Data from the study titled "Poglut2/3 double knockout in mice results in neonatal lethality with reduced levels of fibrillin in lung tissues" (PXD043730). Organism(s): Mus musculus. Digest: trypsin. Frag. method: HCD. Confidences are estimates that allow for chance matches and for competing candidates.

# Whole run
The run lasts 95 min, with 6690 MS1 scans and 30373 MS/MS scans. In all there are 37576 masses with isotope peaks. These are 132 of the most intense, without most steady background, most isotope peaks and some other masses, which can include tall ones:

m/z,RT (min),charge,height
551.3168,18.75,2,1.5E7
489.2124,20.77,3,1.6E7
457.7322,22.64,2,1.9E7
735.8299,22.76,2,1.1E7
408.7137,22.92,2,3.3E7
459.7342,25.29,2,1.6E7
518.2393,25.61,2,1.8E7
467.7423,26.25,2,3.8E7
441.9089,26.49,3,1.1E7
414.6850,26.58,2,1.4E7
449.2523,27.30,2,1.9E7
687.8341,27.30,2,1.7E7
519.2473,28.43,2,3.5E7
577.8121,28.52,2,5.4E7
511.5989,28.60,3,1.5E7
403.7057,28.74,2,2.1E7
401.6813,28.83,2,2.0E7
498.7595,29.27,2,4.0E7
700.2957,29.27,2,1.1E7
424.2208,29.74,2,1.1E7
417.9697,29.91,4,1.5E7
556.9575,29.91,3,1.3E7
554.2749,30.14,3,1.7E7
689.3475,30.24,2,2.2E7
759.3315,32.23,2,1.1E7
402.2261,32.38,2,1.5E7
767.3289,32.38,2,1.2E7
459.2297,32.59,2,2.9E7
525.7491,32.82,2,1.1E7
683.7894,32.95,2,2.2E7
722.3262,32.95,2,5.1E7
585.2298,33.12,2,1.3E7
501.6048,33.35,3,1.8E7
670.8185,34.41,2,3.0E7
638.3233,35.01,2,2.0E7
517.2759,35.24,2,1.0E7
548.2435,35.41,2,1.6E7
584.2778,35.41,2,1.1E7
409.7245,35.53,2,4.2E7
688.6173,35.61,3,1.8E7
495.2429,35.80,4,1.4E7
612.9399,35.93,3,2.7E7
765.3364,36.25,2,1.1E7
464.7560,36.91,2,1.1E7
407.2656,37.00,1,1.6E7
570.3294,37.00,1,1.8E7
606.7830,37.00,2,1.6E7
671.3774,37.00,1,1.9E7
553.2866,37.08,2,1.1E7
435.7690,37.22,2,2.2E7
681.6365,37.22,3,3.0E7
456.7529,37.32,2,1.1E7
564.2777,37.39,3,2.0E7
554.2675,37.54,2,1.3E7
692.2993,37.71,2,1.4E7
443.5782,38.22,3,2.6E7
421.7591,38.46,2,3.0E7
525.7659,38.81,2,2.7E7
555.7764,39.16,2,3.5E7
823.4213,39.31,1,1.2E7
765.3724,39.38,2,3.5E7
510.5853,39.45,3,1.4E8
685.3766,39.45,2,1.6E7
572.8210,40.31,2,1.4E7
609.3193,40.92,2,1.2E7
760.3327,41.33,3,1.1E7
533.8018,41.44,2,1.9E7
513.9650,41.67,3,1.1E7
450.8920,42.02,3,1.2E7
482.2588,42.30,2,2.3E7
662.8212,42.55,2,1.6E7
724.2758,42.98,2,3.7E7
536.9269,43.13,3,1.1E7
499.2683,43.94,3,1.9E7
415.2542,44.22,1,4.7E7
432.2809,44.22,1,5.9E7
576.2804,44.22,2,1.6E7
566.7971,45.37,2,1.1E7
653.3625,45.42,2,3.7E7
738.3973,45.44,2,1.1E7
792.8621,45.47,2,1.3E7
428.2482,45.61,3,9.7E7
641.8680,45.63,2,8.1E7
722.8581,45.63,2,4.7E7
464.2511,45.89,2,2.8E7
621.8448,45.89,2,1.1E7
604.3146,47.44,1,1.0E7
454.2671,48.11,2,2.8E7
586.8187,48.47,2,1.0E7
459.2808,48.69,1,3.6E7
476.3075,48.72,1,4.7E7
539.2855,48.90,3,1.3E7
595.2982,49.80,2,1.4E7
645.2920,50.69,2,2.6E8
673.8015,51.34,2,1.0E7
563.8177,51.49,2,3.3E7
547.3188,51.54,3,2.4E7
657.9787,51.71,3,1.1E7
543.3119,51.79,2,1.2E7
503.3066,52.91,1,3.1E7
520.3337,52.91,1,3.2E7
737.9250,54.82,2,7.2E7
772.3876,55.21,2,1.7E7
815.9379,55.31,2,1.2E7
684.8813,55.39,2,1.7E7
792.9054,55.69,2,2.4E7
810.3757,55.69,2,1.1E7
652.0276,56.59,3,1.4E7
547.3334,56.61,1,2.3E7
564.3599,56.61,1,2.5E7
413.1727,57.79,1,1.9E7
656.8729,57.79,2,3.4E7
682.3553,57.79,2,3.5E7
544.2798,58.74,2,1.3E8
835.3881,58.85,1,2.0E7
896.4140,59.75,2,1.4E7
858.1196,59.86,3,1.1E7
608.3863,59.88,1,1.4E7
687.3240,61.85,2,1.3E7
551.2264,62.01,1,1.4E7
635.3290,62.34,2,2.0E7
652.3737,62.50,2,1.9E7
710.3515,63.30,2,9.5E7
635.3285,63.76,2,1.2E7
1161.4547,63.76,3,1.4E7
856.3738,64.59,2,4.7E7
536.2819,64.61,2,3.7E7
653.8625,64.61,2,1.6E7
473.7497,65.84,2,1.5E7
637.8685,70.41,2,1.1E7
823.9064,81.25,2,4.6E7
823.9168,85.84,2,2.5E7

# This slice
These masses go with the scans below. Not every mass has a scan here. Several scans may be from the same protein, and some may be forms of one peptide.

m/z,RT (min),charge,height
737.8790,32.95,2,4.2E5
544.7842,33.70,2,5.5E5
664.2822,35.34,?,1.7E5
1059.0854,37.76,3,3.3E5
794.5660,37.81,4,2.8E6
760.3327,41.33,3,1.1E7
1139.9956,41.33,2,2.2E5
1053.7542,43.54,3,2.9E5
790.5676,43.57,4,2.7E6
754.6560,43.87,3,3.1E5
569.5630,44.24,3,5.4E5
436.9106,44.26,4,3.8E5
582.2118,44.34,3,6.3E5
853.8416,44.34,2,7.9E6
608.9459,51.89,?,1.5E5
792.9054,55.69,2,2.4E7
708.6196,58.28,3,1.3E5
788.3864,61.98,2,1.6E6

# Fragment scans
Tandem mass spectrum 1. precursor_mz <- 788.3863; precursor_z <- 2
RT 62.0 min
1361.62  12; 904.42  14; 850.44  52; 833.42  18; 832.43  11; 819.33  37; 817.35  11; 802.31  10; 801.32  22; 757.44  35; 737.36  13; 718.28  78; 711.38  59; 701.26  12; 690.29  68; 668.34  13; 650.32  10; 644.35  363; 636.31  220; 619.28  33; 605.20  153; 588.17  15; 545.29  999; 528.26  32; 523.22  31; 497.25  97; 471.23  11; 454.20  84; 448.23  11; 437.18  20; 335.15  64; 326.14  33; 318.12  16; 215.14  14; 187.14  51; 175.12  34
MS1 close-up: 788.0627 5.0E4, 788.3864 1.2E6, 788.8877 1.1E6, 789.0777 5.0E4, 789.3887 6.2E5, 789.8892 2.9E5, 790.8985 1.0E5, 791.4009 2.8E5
Possible identities:
- TLPGGNQC[Trioxidation]IVPIC[Carbamidomethyl]R (confidence 90%)
Source protein: Fibrillin-1 (Fbn1, Q61554) (or a close relative)
Ion assignments: 545.29 (y4) | 644.35 (y5) | 605.20 (int PGGNQC[Trioxidation]) | 454.20 (int PGGNQ) | 335.15 (y2) | 187.14 (a2) | 819.33 (b8) | 757.44 (y6) | 175.12 (y1) | 326.14 (int PGGN) | 528.26 (y4-NH3) | 801.32 (b8-H2O) | 318.12 (y2-NH3) | 215.14 (b2) | 668.34 (b7) | 1361.62 (y12) | 448.23 (y3) | 650.32 (b7-H2O) | 802.31 (b8-NH3)

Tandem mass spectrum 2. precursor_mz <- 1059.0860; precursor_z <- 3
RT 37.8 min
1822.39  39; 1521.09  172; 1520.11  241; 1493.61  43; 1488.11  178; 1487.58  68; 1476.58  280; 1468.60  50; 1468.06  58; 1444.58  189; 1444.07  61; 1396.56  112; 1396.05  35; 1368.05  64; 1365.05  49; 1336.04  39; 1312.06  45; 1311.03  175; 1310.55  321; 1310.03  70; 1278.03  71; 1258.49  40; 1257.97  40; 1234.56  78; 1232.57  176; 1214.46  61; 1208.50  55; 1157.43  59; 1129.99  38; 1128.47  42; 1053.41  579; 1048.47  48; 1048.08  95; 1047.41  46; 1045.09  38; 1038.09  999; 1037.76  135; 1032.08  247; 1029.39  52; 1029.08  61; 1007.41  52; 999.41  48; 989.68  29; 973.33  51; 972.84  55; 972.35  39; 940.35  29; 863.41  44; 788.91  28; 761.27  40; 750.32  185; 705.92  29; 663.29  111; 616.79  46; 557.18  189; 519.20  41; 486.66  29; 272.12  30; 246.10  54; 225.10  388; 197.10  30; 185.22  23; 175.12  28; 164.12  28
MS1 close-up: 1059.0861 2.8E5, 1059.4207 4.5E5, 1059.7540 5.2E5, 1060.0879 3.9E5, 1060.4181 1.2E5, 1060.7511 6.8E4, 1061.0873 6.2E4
Possible identities:
- HSC[Carbamidomethyl]GDGFC[Carbamidomethyl]SRPNM[Oxidation]C[Carbamidomethyl]TC[Carbamidomethyl]PSGQISPSC[Carbamidomethyl]GSR (confidence 90%)
Source protein: Fibrillin-1 (Fbn1, Q61554)
Ion assignments: 1053.41 (prec-NH3(3+)) | 225.10 (b2) | 557.18 (b5) | 750.32 (y7) | 1232.57 (y12) | 1396.56 (y25(2+)+i) | 663.29 (y6) | 1278.03 (y23-CH4SO(2+)) | 1310.03 (y23(2+)) | 972.84 (b16(2+)+i) | 1048.47 (y10) | 616.79 (y12(2+)) | 863.41 (y8) | 761.27 (b7) | 972.35 (b16(2+)) | 1396.05 (y25(2+)) | 272.12 (int SPS) | 197.10 (a2) | 175.12 (y1)

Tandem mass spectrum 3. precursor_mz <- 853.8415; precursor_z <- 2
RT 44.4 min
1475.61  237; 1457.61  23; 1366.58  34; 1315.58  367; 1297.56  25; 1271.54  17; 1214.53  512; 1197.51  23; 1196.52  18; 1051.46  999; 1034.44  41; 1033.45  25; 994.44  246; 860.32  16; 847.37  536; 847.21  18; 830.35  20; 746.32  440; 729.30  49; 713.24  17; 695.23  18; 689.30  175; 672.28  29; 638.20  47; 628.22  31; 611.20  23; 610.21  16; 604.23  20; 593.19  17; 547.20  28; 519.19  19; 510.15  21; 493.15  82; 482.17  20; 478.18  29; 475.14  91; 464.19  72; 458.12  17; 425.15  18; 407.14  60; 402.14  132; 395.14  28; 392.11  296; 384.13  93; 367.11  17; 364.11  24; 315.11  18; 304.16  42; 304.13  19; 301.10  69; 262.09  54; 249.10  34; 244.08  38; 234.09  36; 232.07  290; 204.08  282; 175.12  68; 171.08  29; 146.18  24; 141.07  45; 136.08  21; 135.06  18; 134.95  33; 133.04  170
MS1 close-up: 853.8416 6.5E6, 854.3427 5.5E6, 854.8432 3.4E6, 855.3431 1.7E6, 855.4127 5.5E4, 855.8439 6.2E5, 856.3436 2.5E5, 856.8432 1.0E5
Possible identities:
- C[Carbamidomethyl]AC[Carbamidomethyl]TYGFTGPQC[Carbamidomethyl]ER (confidence 99%)
Source protein: Fibrillin-1 (Fbn1, Q61554)
Ion assignments: 1051.46 (y9) | 847.37 (y7) | 1214.53 (y10) | 746.32 (y6) | 1315.58 (y11) | 392.11 (b3) | 232.07 (b2) | 204.08 (a2) | 994.44 (y8) | 1475.61 (y12) | 689.30 (y5) | 133.04 (a1) | 475.14 (b4-H2O) | 493.15 (b4) | 464.19 (y3) | 175.12 (y1) | 407.14 (int C[Carbamidomethyl]TY-H2O) | 262.09 (int C[Carbamidomethyl]T) | 729.30 (y6-NH3) | 638.20 (b5-H2O) | 304.16 (y2) | 1034.44 (y9-NH3) | 244.08 (int C[Carbamidomethyl]T-H2O) | 234.09 (int C[Carbamidomethyl]T-CO) | 672.28 (y5-NH3) | 1033.45 (y9-H2O) | 1297.56 (y11-H2O) | 364.11 (a3) | 1197.51 (y10-H2O+i) | 136.08 (imm Y) | 830.35 (y7-NH3) | 482.17 (int C[Carbamidomethyl]TYG) | 425.15 (int C[Carbamidomethyl]TY) | 1196.52 (y10-H2O) | 695.23 (b6-H2O) | 713.24 (b6) | 860.32 (b7)

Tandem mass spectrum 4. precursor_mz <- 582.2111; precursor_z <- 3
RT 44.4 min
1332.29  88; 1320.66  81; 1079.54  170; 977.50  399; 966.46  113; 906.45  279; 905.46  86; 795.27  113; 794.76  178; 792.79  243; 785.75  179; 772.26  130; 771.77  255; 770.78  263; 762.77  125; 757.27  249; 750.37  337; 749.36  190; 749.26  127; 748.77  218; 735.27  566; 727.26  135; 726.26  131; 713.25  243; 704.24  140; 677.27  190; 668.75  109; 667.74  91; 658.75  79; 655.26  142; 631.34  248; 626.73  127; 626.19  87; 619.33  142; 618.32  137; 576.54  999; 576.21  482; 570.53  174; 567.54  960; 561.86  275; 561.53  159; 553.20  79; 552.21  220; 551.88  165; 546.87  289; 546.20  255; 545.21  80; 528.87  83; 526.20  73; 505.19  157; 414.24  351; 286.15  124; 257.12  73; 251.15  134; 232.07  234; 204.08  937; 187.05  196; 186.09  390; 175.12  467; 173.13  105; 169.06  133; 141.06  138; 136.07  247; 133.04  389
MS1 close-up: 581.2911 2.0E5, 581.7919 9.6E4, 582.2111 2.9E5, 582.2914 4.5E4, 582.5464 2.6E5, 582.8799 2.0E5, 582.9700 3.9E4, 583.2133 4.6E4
Relative to scan 3, this peptide measures about 37.94 Da heavier. Shared peaks include that scan's b2, b6 and y1. Moved by the same mass: scan 3's y5 to 727.26.
Possible identities:
- C[Carbamidomethyl]AC[Carbamidomethyl]TYGFTGPQC[Carbamidomethyl]ER and a calcium ion in place of two protons (+37.947 Da), position not fixed by the fragments (confidence 90%)
Source protein: Fibrillin-1 (Fbn1, Q61554)
Ion assignments: 576.54 (prec-NH3(3+)) | 204.08 (a2) | 576.21 (prec-H2O(3+)) | 175.12 (y1) | 133.04 (a1) | 757.27 (y12(2+)) | 136.07 (imm Y) | 713.25 (b6) | 792.79 (y13(2+)) | 232.07 (b2) | 748.77 (y12-NH3(2+)) | 677.27 (y11(2+)) | 505.19 (y12(3+)) | 727.26 (y5) | 626.73 (y10(2+)) | 668.75 (y11-NH3(2+)) | 528.87 (y13(3+)) | 545.21 (y9(2+))

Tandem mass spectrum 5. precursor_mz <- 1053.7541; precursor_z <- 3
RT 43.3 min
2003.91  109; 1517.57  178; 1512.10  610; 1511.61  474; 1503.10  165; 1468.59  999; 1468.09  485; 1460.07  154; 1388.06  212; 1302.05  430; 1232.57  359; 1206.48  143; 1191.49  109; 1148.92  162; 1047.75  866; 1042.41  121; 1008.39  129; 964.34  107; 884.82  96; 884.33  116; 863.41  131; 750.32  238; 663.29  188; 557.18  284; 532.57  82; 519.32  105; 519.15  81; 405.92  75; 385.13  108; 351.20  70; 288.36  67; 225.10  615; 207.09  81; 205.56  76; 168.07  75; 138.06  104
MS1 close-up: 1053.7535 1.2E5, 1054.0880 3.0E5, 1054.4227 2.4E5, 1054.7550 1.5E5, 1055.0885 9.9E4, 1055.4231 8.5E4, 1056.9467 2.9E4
Compared with scan 2, this peptide measures about 16.00 Da lighter. Shared peaks include that scan's b2, b5, y6, y7, y8 and y12. Shifted by that mass, divided by the ion's charge: that scan's b16(2+) to 964.34, y23(2+) to 1302.05, y25(2+) to 1388.06.
Possible identities:
- HSC[Carbamidomethyl]GDGFC[Carbamidomethyl]SRPNMC[Carbamidomethyl]TC[Carbamidomethyl]PSGQISPSC[Carbamidomethyl]GSR (confidence 90%)
Source protein: Fibrillin-1 (Fbn1, Q61554)
Ion assignments: 1468.59 (y26(2+)+i) | 1047.75 (prec-H2O(3+)) | 225.10 (b2) | 1468.09 (y26(2+)) | 1511.61 (y27(2+)) | 1302.05 (y23(2+)) | 1232.57 (y12) | 557.18 (b5) | 750.32 (y7) | 1388.06 (y25(2+)) | 663.29 (y6) | 1503.10 (y27-NH3(2+)) | 1148.92 (b20(2+)) | 863.41 (y8) | 884.33 (b15(2+)) | 1191.49 (y21-NH3(2+)) | 385.13 (b3) | 964.34 (b16(2+)) | 207.09 (b2-H2O)

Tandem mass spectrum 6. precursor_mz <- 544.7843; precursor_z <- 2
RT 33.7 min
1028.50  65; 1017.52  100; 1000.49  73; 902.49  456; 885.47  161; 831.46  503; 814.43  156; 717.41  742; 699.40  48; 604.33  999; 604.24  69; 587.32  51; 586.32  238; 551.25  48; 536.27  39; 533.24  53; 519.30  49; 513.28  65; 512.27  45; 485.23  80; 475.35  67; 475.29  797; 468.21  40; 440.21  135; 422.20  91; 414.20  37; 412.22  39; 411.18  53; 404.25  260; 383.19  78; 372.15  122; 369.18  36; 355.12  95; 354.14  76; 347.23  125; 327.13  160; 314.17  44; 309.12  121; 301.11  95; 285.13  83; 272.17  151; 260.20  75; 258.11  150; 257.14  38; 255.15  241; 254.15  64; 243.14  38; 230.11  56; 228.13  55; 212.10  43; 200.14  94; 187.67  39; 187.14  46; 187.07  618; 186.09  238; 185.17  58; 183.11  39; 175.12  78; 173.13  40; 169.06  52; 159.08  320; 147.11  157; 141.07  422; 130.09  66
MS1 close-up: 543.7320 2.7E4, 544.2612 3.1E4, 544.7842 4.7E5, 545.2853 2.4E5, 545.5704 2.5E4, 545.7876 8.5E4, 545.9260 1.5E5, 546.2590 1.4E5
Possible identities:
- ADANLEAGSLK (confidence 99%)
Source protein: Fibrillin-1 (Fbn1, Q61554)
Ion assignments: 604.33 (y6) | 475.29 (y5) | 717.41 (y7) | 187.07 (b2) | 831.46 (y8) | 902.49 (y9) | 159.08 (a2) | 404.25 (y4) | 586.32 (y6-H2O) | 186.09 (int AN) | 885.47 (y9-NH3) | 147.11 (y1) | 814.43 (y8-NH3) | 258.11 (b3) | 347.23 (y3) | 372.15 (b4) | 1017.52 (y10) | 301.11 (int DAN) | 355.12 (b4-NH3) | 200.14 (int NL-CO) | 485.23 (b5) | 354.14 (b4-H2O) | 260.20 (y2) | 1000.49 (y10-NH3) | 130.09 (y1-NH3) | 230.11 (a3) | 228.13 (int NL) | 169.06 (b2-H2O) | 699.40 (y7-H2O) | 314.17 (int LEA) | 468.21 (b5-NH3) | 536.27 (prec-NH3(2+)) | 243.14 (int LE) | 414.20 (int DANL)

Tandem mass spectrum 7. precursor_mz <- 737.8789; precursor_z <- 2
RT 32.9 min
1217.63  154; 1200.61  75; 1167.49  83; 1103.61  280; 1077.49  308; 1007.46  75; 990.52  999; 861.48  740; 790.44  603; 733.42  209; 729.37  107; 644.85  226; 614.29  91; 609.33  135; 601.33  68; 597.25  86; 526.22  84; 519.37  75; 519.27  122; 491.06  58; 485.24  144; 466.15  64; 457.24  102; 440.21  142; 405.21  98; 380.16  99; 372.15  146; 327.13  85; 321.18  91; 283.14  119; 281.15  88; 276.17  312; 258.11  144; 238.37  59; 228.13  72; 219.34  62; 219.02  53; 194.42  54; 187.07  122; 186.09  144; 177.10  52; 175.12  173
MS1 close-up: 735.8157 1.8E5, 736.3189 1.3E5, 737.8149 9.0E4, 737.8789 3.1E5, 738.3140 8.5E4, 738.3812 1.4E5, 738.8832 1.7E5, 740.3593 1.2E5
Against scan 6, the neutral mass is about 386.19 Da heavier. The peaks in common include that scan's b2, b3, b4 and b5. Shifted by that mass: scan 6's y3 to 733.42 (y6 here), y4 to 790.44 (y7 here), y5 to 861.48 (y8 here), y6 to 990.52 (y9 here), y7 to 1103.61 (y10 here).
Possible identities:
- ADANLEAGSLKETR (confidence 99%)
Source protein: Fibrillin-1 (Fbn1, Q61554)
Ion assignments: 990.52 (y9) | 861.48 (y8) | 790.44 (y7) | 276.17 (y2) | 1103.61 (y10) | 644.85 (y12(2+)) | 733.42 (y6) | 175.12 (y1) | 1217.63 (y11) | 372.15 (b4) | 485.24 (b5) | 186.09 (int AN) | 258.11 (b3) | 609.33 (y11(2+)) | 187.07 (b2) | 729.37 (prec-NH3(2+)) | 457.24 (a5) | 405.21 (y3) | 614.29 (b6) | 597.25 (b6-NH3) | 1200.61 (y11-NH3) | 228.13 (int NL)

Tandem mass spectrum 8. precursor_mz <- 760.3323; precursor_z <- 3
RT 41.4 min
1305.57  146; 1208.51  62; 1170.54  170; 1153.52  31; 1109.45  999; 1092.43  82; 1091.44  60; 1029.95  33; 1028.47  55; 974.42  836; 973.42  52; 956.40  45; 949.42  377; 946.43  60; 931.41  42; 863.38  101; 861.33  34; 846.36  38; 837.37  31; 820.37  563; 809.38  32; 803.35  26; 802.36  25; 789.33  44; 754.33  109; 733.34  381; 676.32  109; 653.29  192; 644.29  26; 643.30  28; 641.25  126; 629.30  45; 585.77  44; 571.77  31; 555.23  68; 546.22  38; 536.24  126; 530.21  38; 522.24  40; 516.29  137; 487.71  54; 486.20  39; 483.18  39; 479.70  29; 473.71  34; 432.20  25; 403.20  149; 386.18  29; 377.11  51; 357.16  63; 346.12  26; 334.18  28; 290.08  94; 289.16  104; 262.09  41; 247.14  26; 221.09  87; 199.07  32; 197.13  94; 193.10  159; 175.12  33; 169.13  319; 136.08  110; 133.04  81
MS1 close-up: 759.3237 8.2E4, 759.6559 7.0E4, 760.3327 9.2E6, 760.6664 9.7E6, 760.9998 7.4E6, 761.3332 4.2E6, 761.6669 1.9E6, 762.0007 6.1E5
Possible identities:
- GYIGTHC[Carbamidomethyl]GQPVC[Carbamidomethyl]ESGC[Carbamidomethyl]LNGGR (confidence 99%)
Source protein: Fibrillin-1 (Fbn1, Q61554)
Ion assignments: 1109.45 (y10) | 974.42 (b9) | 820.37 (y8) | 733.34 (y7) | 949.42 (y9) | 169.13 (int PV-CO) | 653.29 (y12(2+)) | 1170.54 (b11) | 193.10 (a2) | 403.20 (y4) | 1305.57 (y12) | 516.29 (y5) | 536.24 (b10(2+)) | 136.08 (imm Y) | 754.33 (prec-H2O(3+)) | 676.32 (y6) | 289.16 (y3) | 290.08 (int C[Carbamidomethyl]E) | 197.13 (int PV) | 221.09 (b2) | 1092.43 (y10-NH3) | 133.04 (imm C(cam)) | 555.23 (y10(2+)) | 357.16 (int PVC[Carbamidomethyl]) | 1208.51 (y11) | 946.43 (a9) | 1091.44 (y10-H2O) | 487.71 (b9(2+)) | 973.42 (y18(2+)) | 377.11 (int C[Carbamidomethyl]ES) | 956.40 (b9-H2O) | 629.30 (b6) | 789.33 (b7) | 585.77 (b11(2+)) | 931.41 (y9-H2O) | 262.09 (int C[Carbamidomethyl]E-CO) | 483.18 (int HC[Carbamidomethyl]GQ) | 486.20 (int PVC[Carbamidomethyl]E) | 546.22 (y10-H2O(2+)) | 846.36 (b8) | 175.12 (y1) | 1029.95 (y19(2+)) | 1153.52 (b11-NH3) | 386.18 (y4-NH3) | 334.18 (b3) | 346.12 (int C[Carbamidomethyl]GQ) | 644.29 (y12-H2O(2+)) | 803.35 (y8-NH3) | 802.36 (y8-H2O)

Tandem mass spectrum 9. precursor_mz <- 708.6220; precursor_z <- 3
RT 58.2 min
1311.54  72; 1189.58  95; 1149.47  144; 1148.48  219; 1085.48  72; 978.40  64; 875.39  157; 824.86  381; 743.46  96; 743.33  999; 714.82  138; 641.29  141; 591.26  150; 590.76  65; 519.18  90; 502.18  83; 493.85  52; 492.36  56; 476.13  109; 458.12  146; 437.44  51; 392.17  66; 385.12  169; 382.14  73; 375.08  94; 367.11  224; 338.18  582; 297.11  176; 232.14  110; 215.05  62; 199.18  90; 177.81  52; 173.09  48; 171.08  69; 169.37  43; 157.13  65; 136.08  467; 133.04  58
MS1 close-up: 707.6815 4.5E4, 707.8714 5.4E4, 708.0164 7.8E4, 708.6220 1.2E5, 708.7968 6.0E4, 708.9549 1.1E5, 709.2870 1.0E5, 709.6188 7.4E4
Possible identities:
- C[Pyro-carbamidomethyl]AC[Carbamidomethyl]TYGFTGPQC[Carbamidomethyl]ERDYR (confidence 75%)
Source protein: Fibrillin-1 (Fbn1, Q61554), if the peptide is right
Ion assignments: 743.33 (y12(2+)) | 338.18 (y2) | 136.08 (imm Y) | 824.86 (y13(2+)) | 875.39 (y14(2+)) | 458.12 (b4-H2O) | 641.29 (y10(2+)) | 714.82 (y11(2+)) | 476.13 (b4) | 375.08 (b3) | 590.76 (y9(2+)) | 215.05 (b2) | 133.04 (imm C(cam))

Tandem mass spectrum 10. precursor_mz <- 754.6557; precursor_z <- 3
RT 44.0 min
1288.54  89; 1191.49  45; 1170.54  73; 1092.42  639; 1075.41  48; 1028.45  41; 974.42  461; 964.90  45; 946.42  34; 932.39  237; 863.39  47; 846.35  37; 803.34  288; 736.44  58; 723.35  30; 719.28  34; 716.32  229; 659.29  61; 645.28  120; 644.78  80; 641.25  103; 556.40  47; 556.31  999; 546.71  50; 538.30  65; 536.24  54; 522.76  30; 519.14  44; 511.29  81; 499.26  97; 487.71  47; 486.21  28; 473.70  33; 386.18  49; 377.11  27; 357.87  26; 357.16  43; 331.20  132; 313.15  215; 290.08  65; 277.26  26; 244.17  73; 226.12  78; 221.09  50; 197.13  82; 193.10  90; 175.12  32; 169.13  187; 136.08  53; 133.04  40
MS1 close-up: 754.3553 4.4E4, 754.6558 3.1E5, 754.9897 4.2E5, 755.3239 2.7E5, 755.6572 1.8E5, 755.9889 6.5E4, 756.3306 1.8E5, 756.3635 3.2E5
Relative to scan 8, the neutral mass is about 17.03 Da lighter. The peaks in common include scan 8's b2, b8, b9, b9(2+), b10(2+), b11 and y1. Shifted by that mass: that scan's y4 to 386.18, y5 to 499.26, y6 to 659.29, y7 to 716.32, y8 to 803.34.
Possible identities:
- GYIGTHC[Carbamidomethyl]GQPVC[Carbamidomethyl]ESGC[Carbamidomethyl]LN[Ammonia-loss]GGR (confidence 70%)
Source protein: Fibrillin-1 (Fbn1, Q61554), if the peptide is right
Ion assignments: 1092.42 (y10) | 974.42 (b9) | 803.34 (y8) | 932.39 (y9) | 716.32 (y7) | 169.13 (int PV-CO) | 645.28 (y12(2+)+i) | 499.26 (y5) | 193.10 (a2) | 1288.54 (y12) | 197.13 (int PV) | 644.78 (y12(2+)) | 226.12 (int QP) | 1170.54 (b11) | 290.08 (int C[Carbamidomethyl]E) | 659.29 (y6) | 536.24 (b10(2+)) | 136.08 (imm Y) | 546.71 (y10(2+)) | 221.09 (b2) | 386.18 (y4) | 1075.41 (y10-NH3) | 487.71 (b9(2+)) | 964.90 (y18(2+)) | 1191.49 (y11) | 357.16 (int PVC[Carbamidomethyl]) | 133.04 (imm C(cam)) | 846.35 (b8) | 946.42 (a9) | 175.12 (y1) | 377.11 (int C[Carbamidomethyl]ES)

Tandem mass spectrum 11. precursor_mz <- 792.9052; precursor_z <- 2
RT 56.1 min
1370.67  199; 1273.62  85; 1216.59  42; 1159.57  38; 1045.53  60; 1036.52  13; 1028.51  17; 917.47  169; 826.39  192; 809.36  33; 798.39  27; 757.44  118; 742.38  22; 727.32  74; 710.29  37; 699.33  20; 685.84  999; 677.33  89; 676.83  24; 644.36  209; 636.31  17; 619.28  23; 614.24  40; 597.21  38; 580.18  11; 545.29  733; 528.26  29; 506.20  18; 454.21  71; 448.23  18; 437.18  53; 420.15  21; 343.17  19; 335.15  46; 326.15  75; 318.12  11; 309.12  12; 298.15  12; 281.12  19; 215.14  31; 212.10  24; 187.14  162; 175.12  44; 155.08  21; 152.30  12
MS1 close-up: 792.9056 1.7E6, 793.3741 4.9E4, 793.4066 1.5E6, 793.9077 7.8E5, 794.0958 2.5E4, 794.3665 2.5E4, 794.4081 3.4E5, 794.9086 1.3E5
Compared with scan 1, the neutral mass is about 9.04 Da heavier. Recurring here: that scan's b2, y1, y2, y3, y4, y5 and y6. Shifted by that mass: that scan's y12 to 1370.67.
Possible identities:
- TLPGGNQC[Carbamidomethyl]IVPIC[Carbamidomethyl]R (confidence 99%)
Source protein: Fibrillin-1 (Fbn1, Q61554) (or a close relative)
Ion assignments: 685.84 (y12(2+)) | 545.29 (y4) | 644.36 (y5) | 1370.67 (y12) | 917.47 (y7) | 187.14 (a2) | 757.44 (y6) | 677.33 (y12-NH3(2+)) | 1273.62 (y11) | 326.15 (int PGGN) | 454.21 (int PGGNQ) | 1045.53 (y8) | 335.15 (y2) | 175.12 (y1) | 1216.59 (y10) | 614.24 (int PGGNQC[Carbamidomethyl]) | 1159.57 (y9) | 215.14 (b2) | 528.26 (y4-NH3) | 212.10 (int PGG) | 742.38 (y13(2+)) | 155.08 (int PG) | 448.23 (y3) | 1028.51 (y8-NH3) | 318.12 (y2-NH3)

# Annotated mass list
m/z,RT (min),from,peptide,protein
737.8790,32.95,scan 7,ADANLEAGSLKETR,Fbn1
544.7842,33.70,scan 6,ADANLEAGSLK,Fbn1
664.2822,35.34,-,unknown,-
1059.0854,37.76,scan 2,HSC[Carbamidomethyl]GDGFC[Carbamidomethyl]SRPNM[Oxidation]C[Carbamidomethyl]TC[Carbamidomethyl]PSGQISPSC[Carbamidomethyl]GSR,Fbn1
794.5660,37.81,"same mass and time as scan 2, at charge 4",HSC[Carbamidomethyl]GDGFC[Carbamidomethyl]SRPNM[Oxidation]C[Carbamidomethyl]TC[Carbamidomethyl]PSGQISPSC[Carbamidomethyl]GSR,Fbn1
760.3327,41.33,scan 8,GYIGTHC[Carbamidomethyl]GQPVC[Carbamidomethyl]ESGC[Carbamidomethyl]LNGGR,Fbn1
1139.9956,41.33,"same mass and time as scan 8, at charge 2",GYIGTHC[Carbamidomethyl]GQPVC[Carbamidomethyl]ESGC[Carbamidomethyl]LNGGR,Fbn1
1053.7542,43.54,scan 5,HSC[Carbamidomethyl]GDGFC[Carbamidomethyl]SRPNMC[Carbamidomethyl]TC[Carbamidomethyl]PSGQISPSC[Carbamidomethyl]GSR,Fbn1
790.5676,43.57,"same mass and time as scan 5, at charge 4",HSC[Carbamidomethyl]GDGFC[Carbamidomethyl]SRPNMC[Carbamidomethyl]TC[Carbamidomethyl]PSGQISPSC[Carbamidomethyl]GSR,Fbn1
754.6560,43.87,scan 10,GYIGTHC[Carbamidomethyl]GQPVC[Carbamidomethyl]ESGC[Carbamidomethyl]LN[Ammonia-loss]GGR (uncertain),"Fbn1, if the peptide is right"
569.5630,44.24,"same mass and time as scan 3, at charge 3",C[Carbamidomethyl]AC[Carbamidomethyl]TYGFTGPQC[Carbamidomethyl]ER,Fbn1
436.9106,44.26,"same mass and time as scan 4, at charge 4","C[Carbamidomethyl]AC[Carbamidomethyl]TYGFTGPQC[Carbamidomethyl]ER and a calcium ion in place of two protons (+37.947 Da), position not fixed by the fragments",Fbn1
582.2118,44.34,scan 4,C[Carbamidomethyl]AC[Carbamidomethyl]TYGFTGPQC[Carbamidomethyl]ER with a calcium ion in place of two protons (+37.947 Da); the site is not settled,Fbn1
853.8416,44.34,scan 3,C[Carbamidomethyl]AC[Carbamidomethyl]TYGFTGPQC[Carbamidomethyl]ER,Fbn1
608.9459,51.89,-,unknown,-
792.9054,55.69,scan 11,TLPGGNQC[Carbamidomethyl]IVPIC[Carbamidomethyl]R,Fbn1 (or a close relative)
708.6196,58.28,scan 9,C[Pyro-carbamidomethyl]AC[Carbamidomethyl]TYGFTGPQC[Carbamidomethyl]ERDYR (uncertain),"Fbn1, if the peptide is right"
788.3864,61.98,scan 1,TLPGGNQC[Trioxidation]IVPIC[Carbamidomethyl]R,Fbn1 (or a close relative)

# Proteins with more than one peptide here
- Scans 1, 2, 3, 4, 5, 6, 7, 8 and 11: 6 peptides of Fibrillin-1 (Fbn1, Q61554). These scans cover residues 25-38, 73-114, 139-159 and 166-179 of its 2873 residues. 1 of the peptides could also come from a close relative. Scans 9 and 10 may belong here too.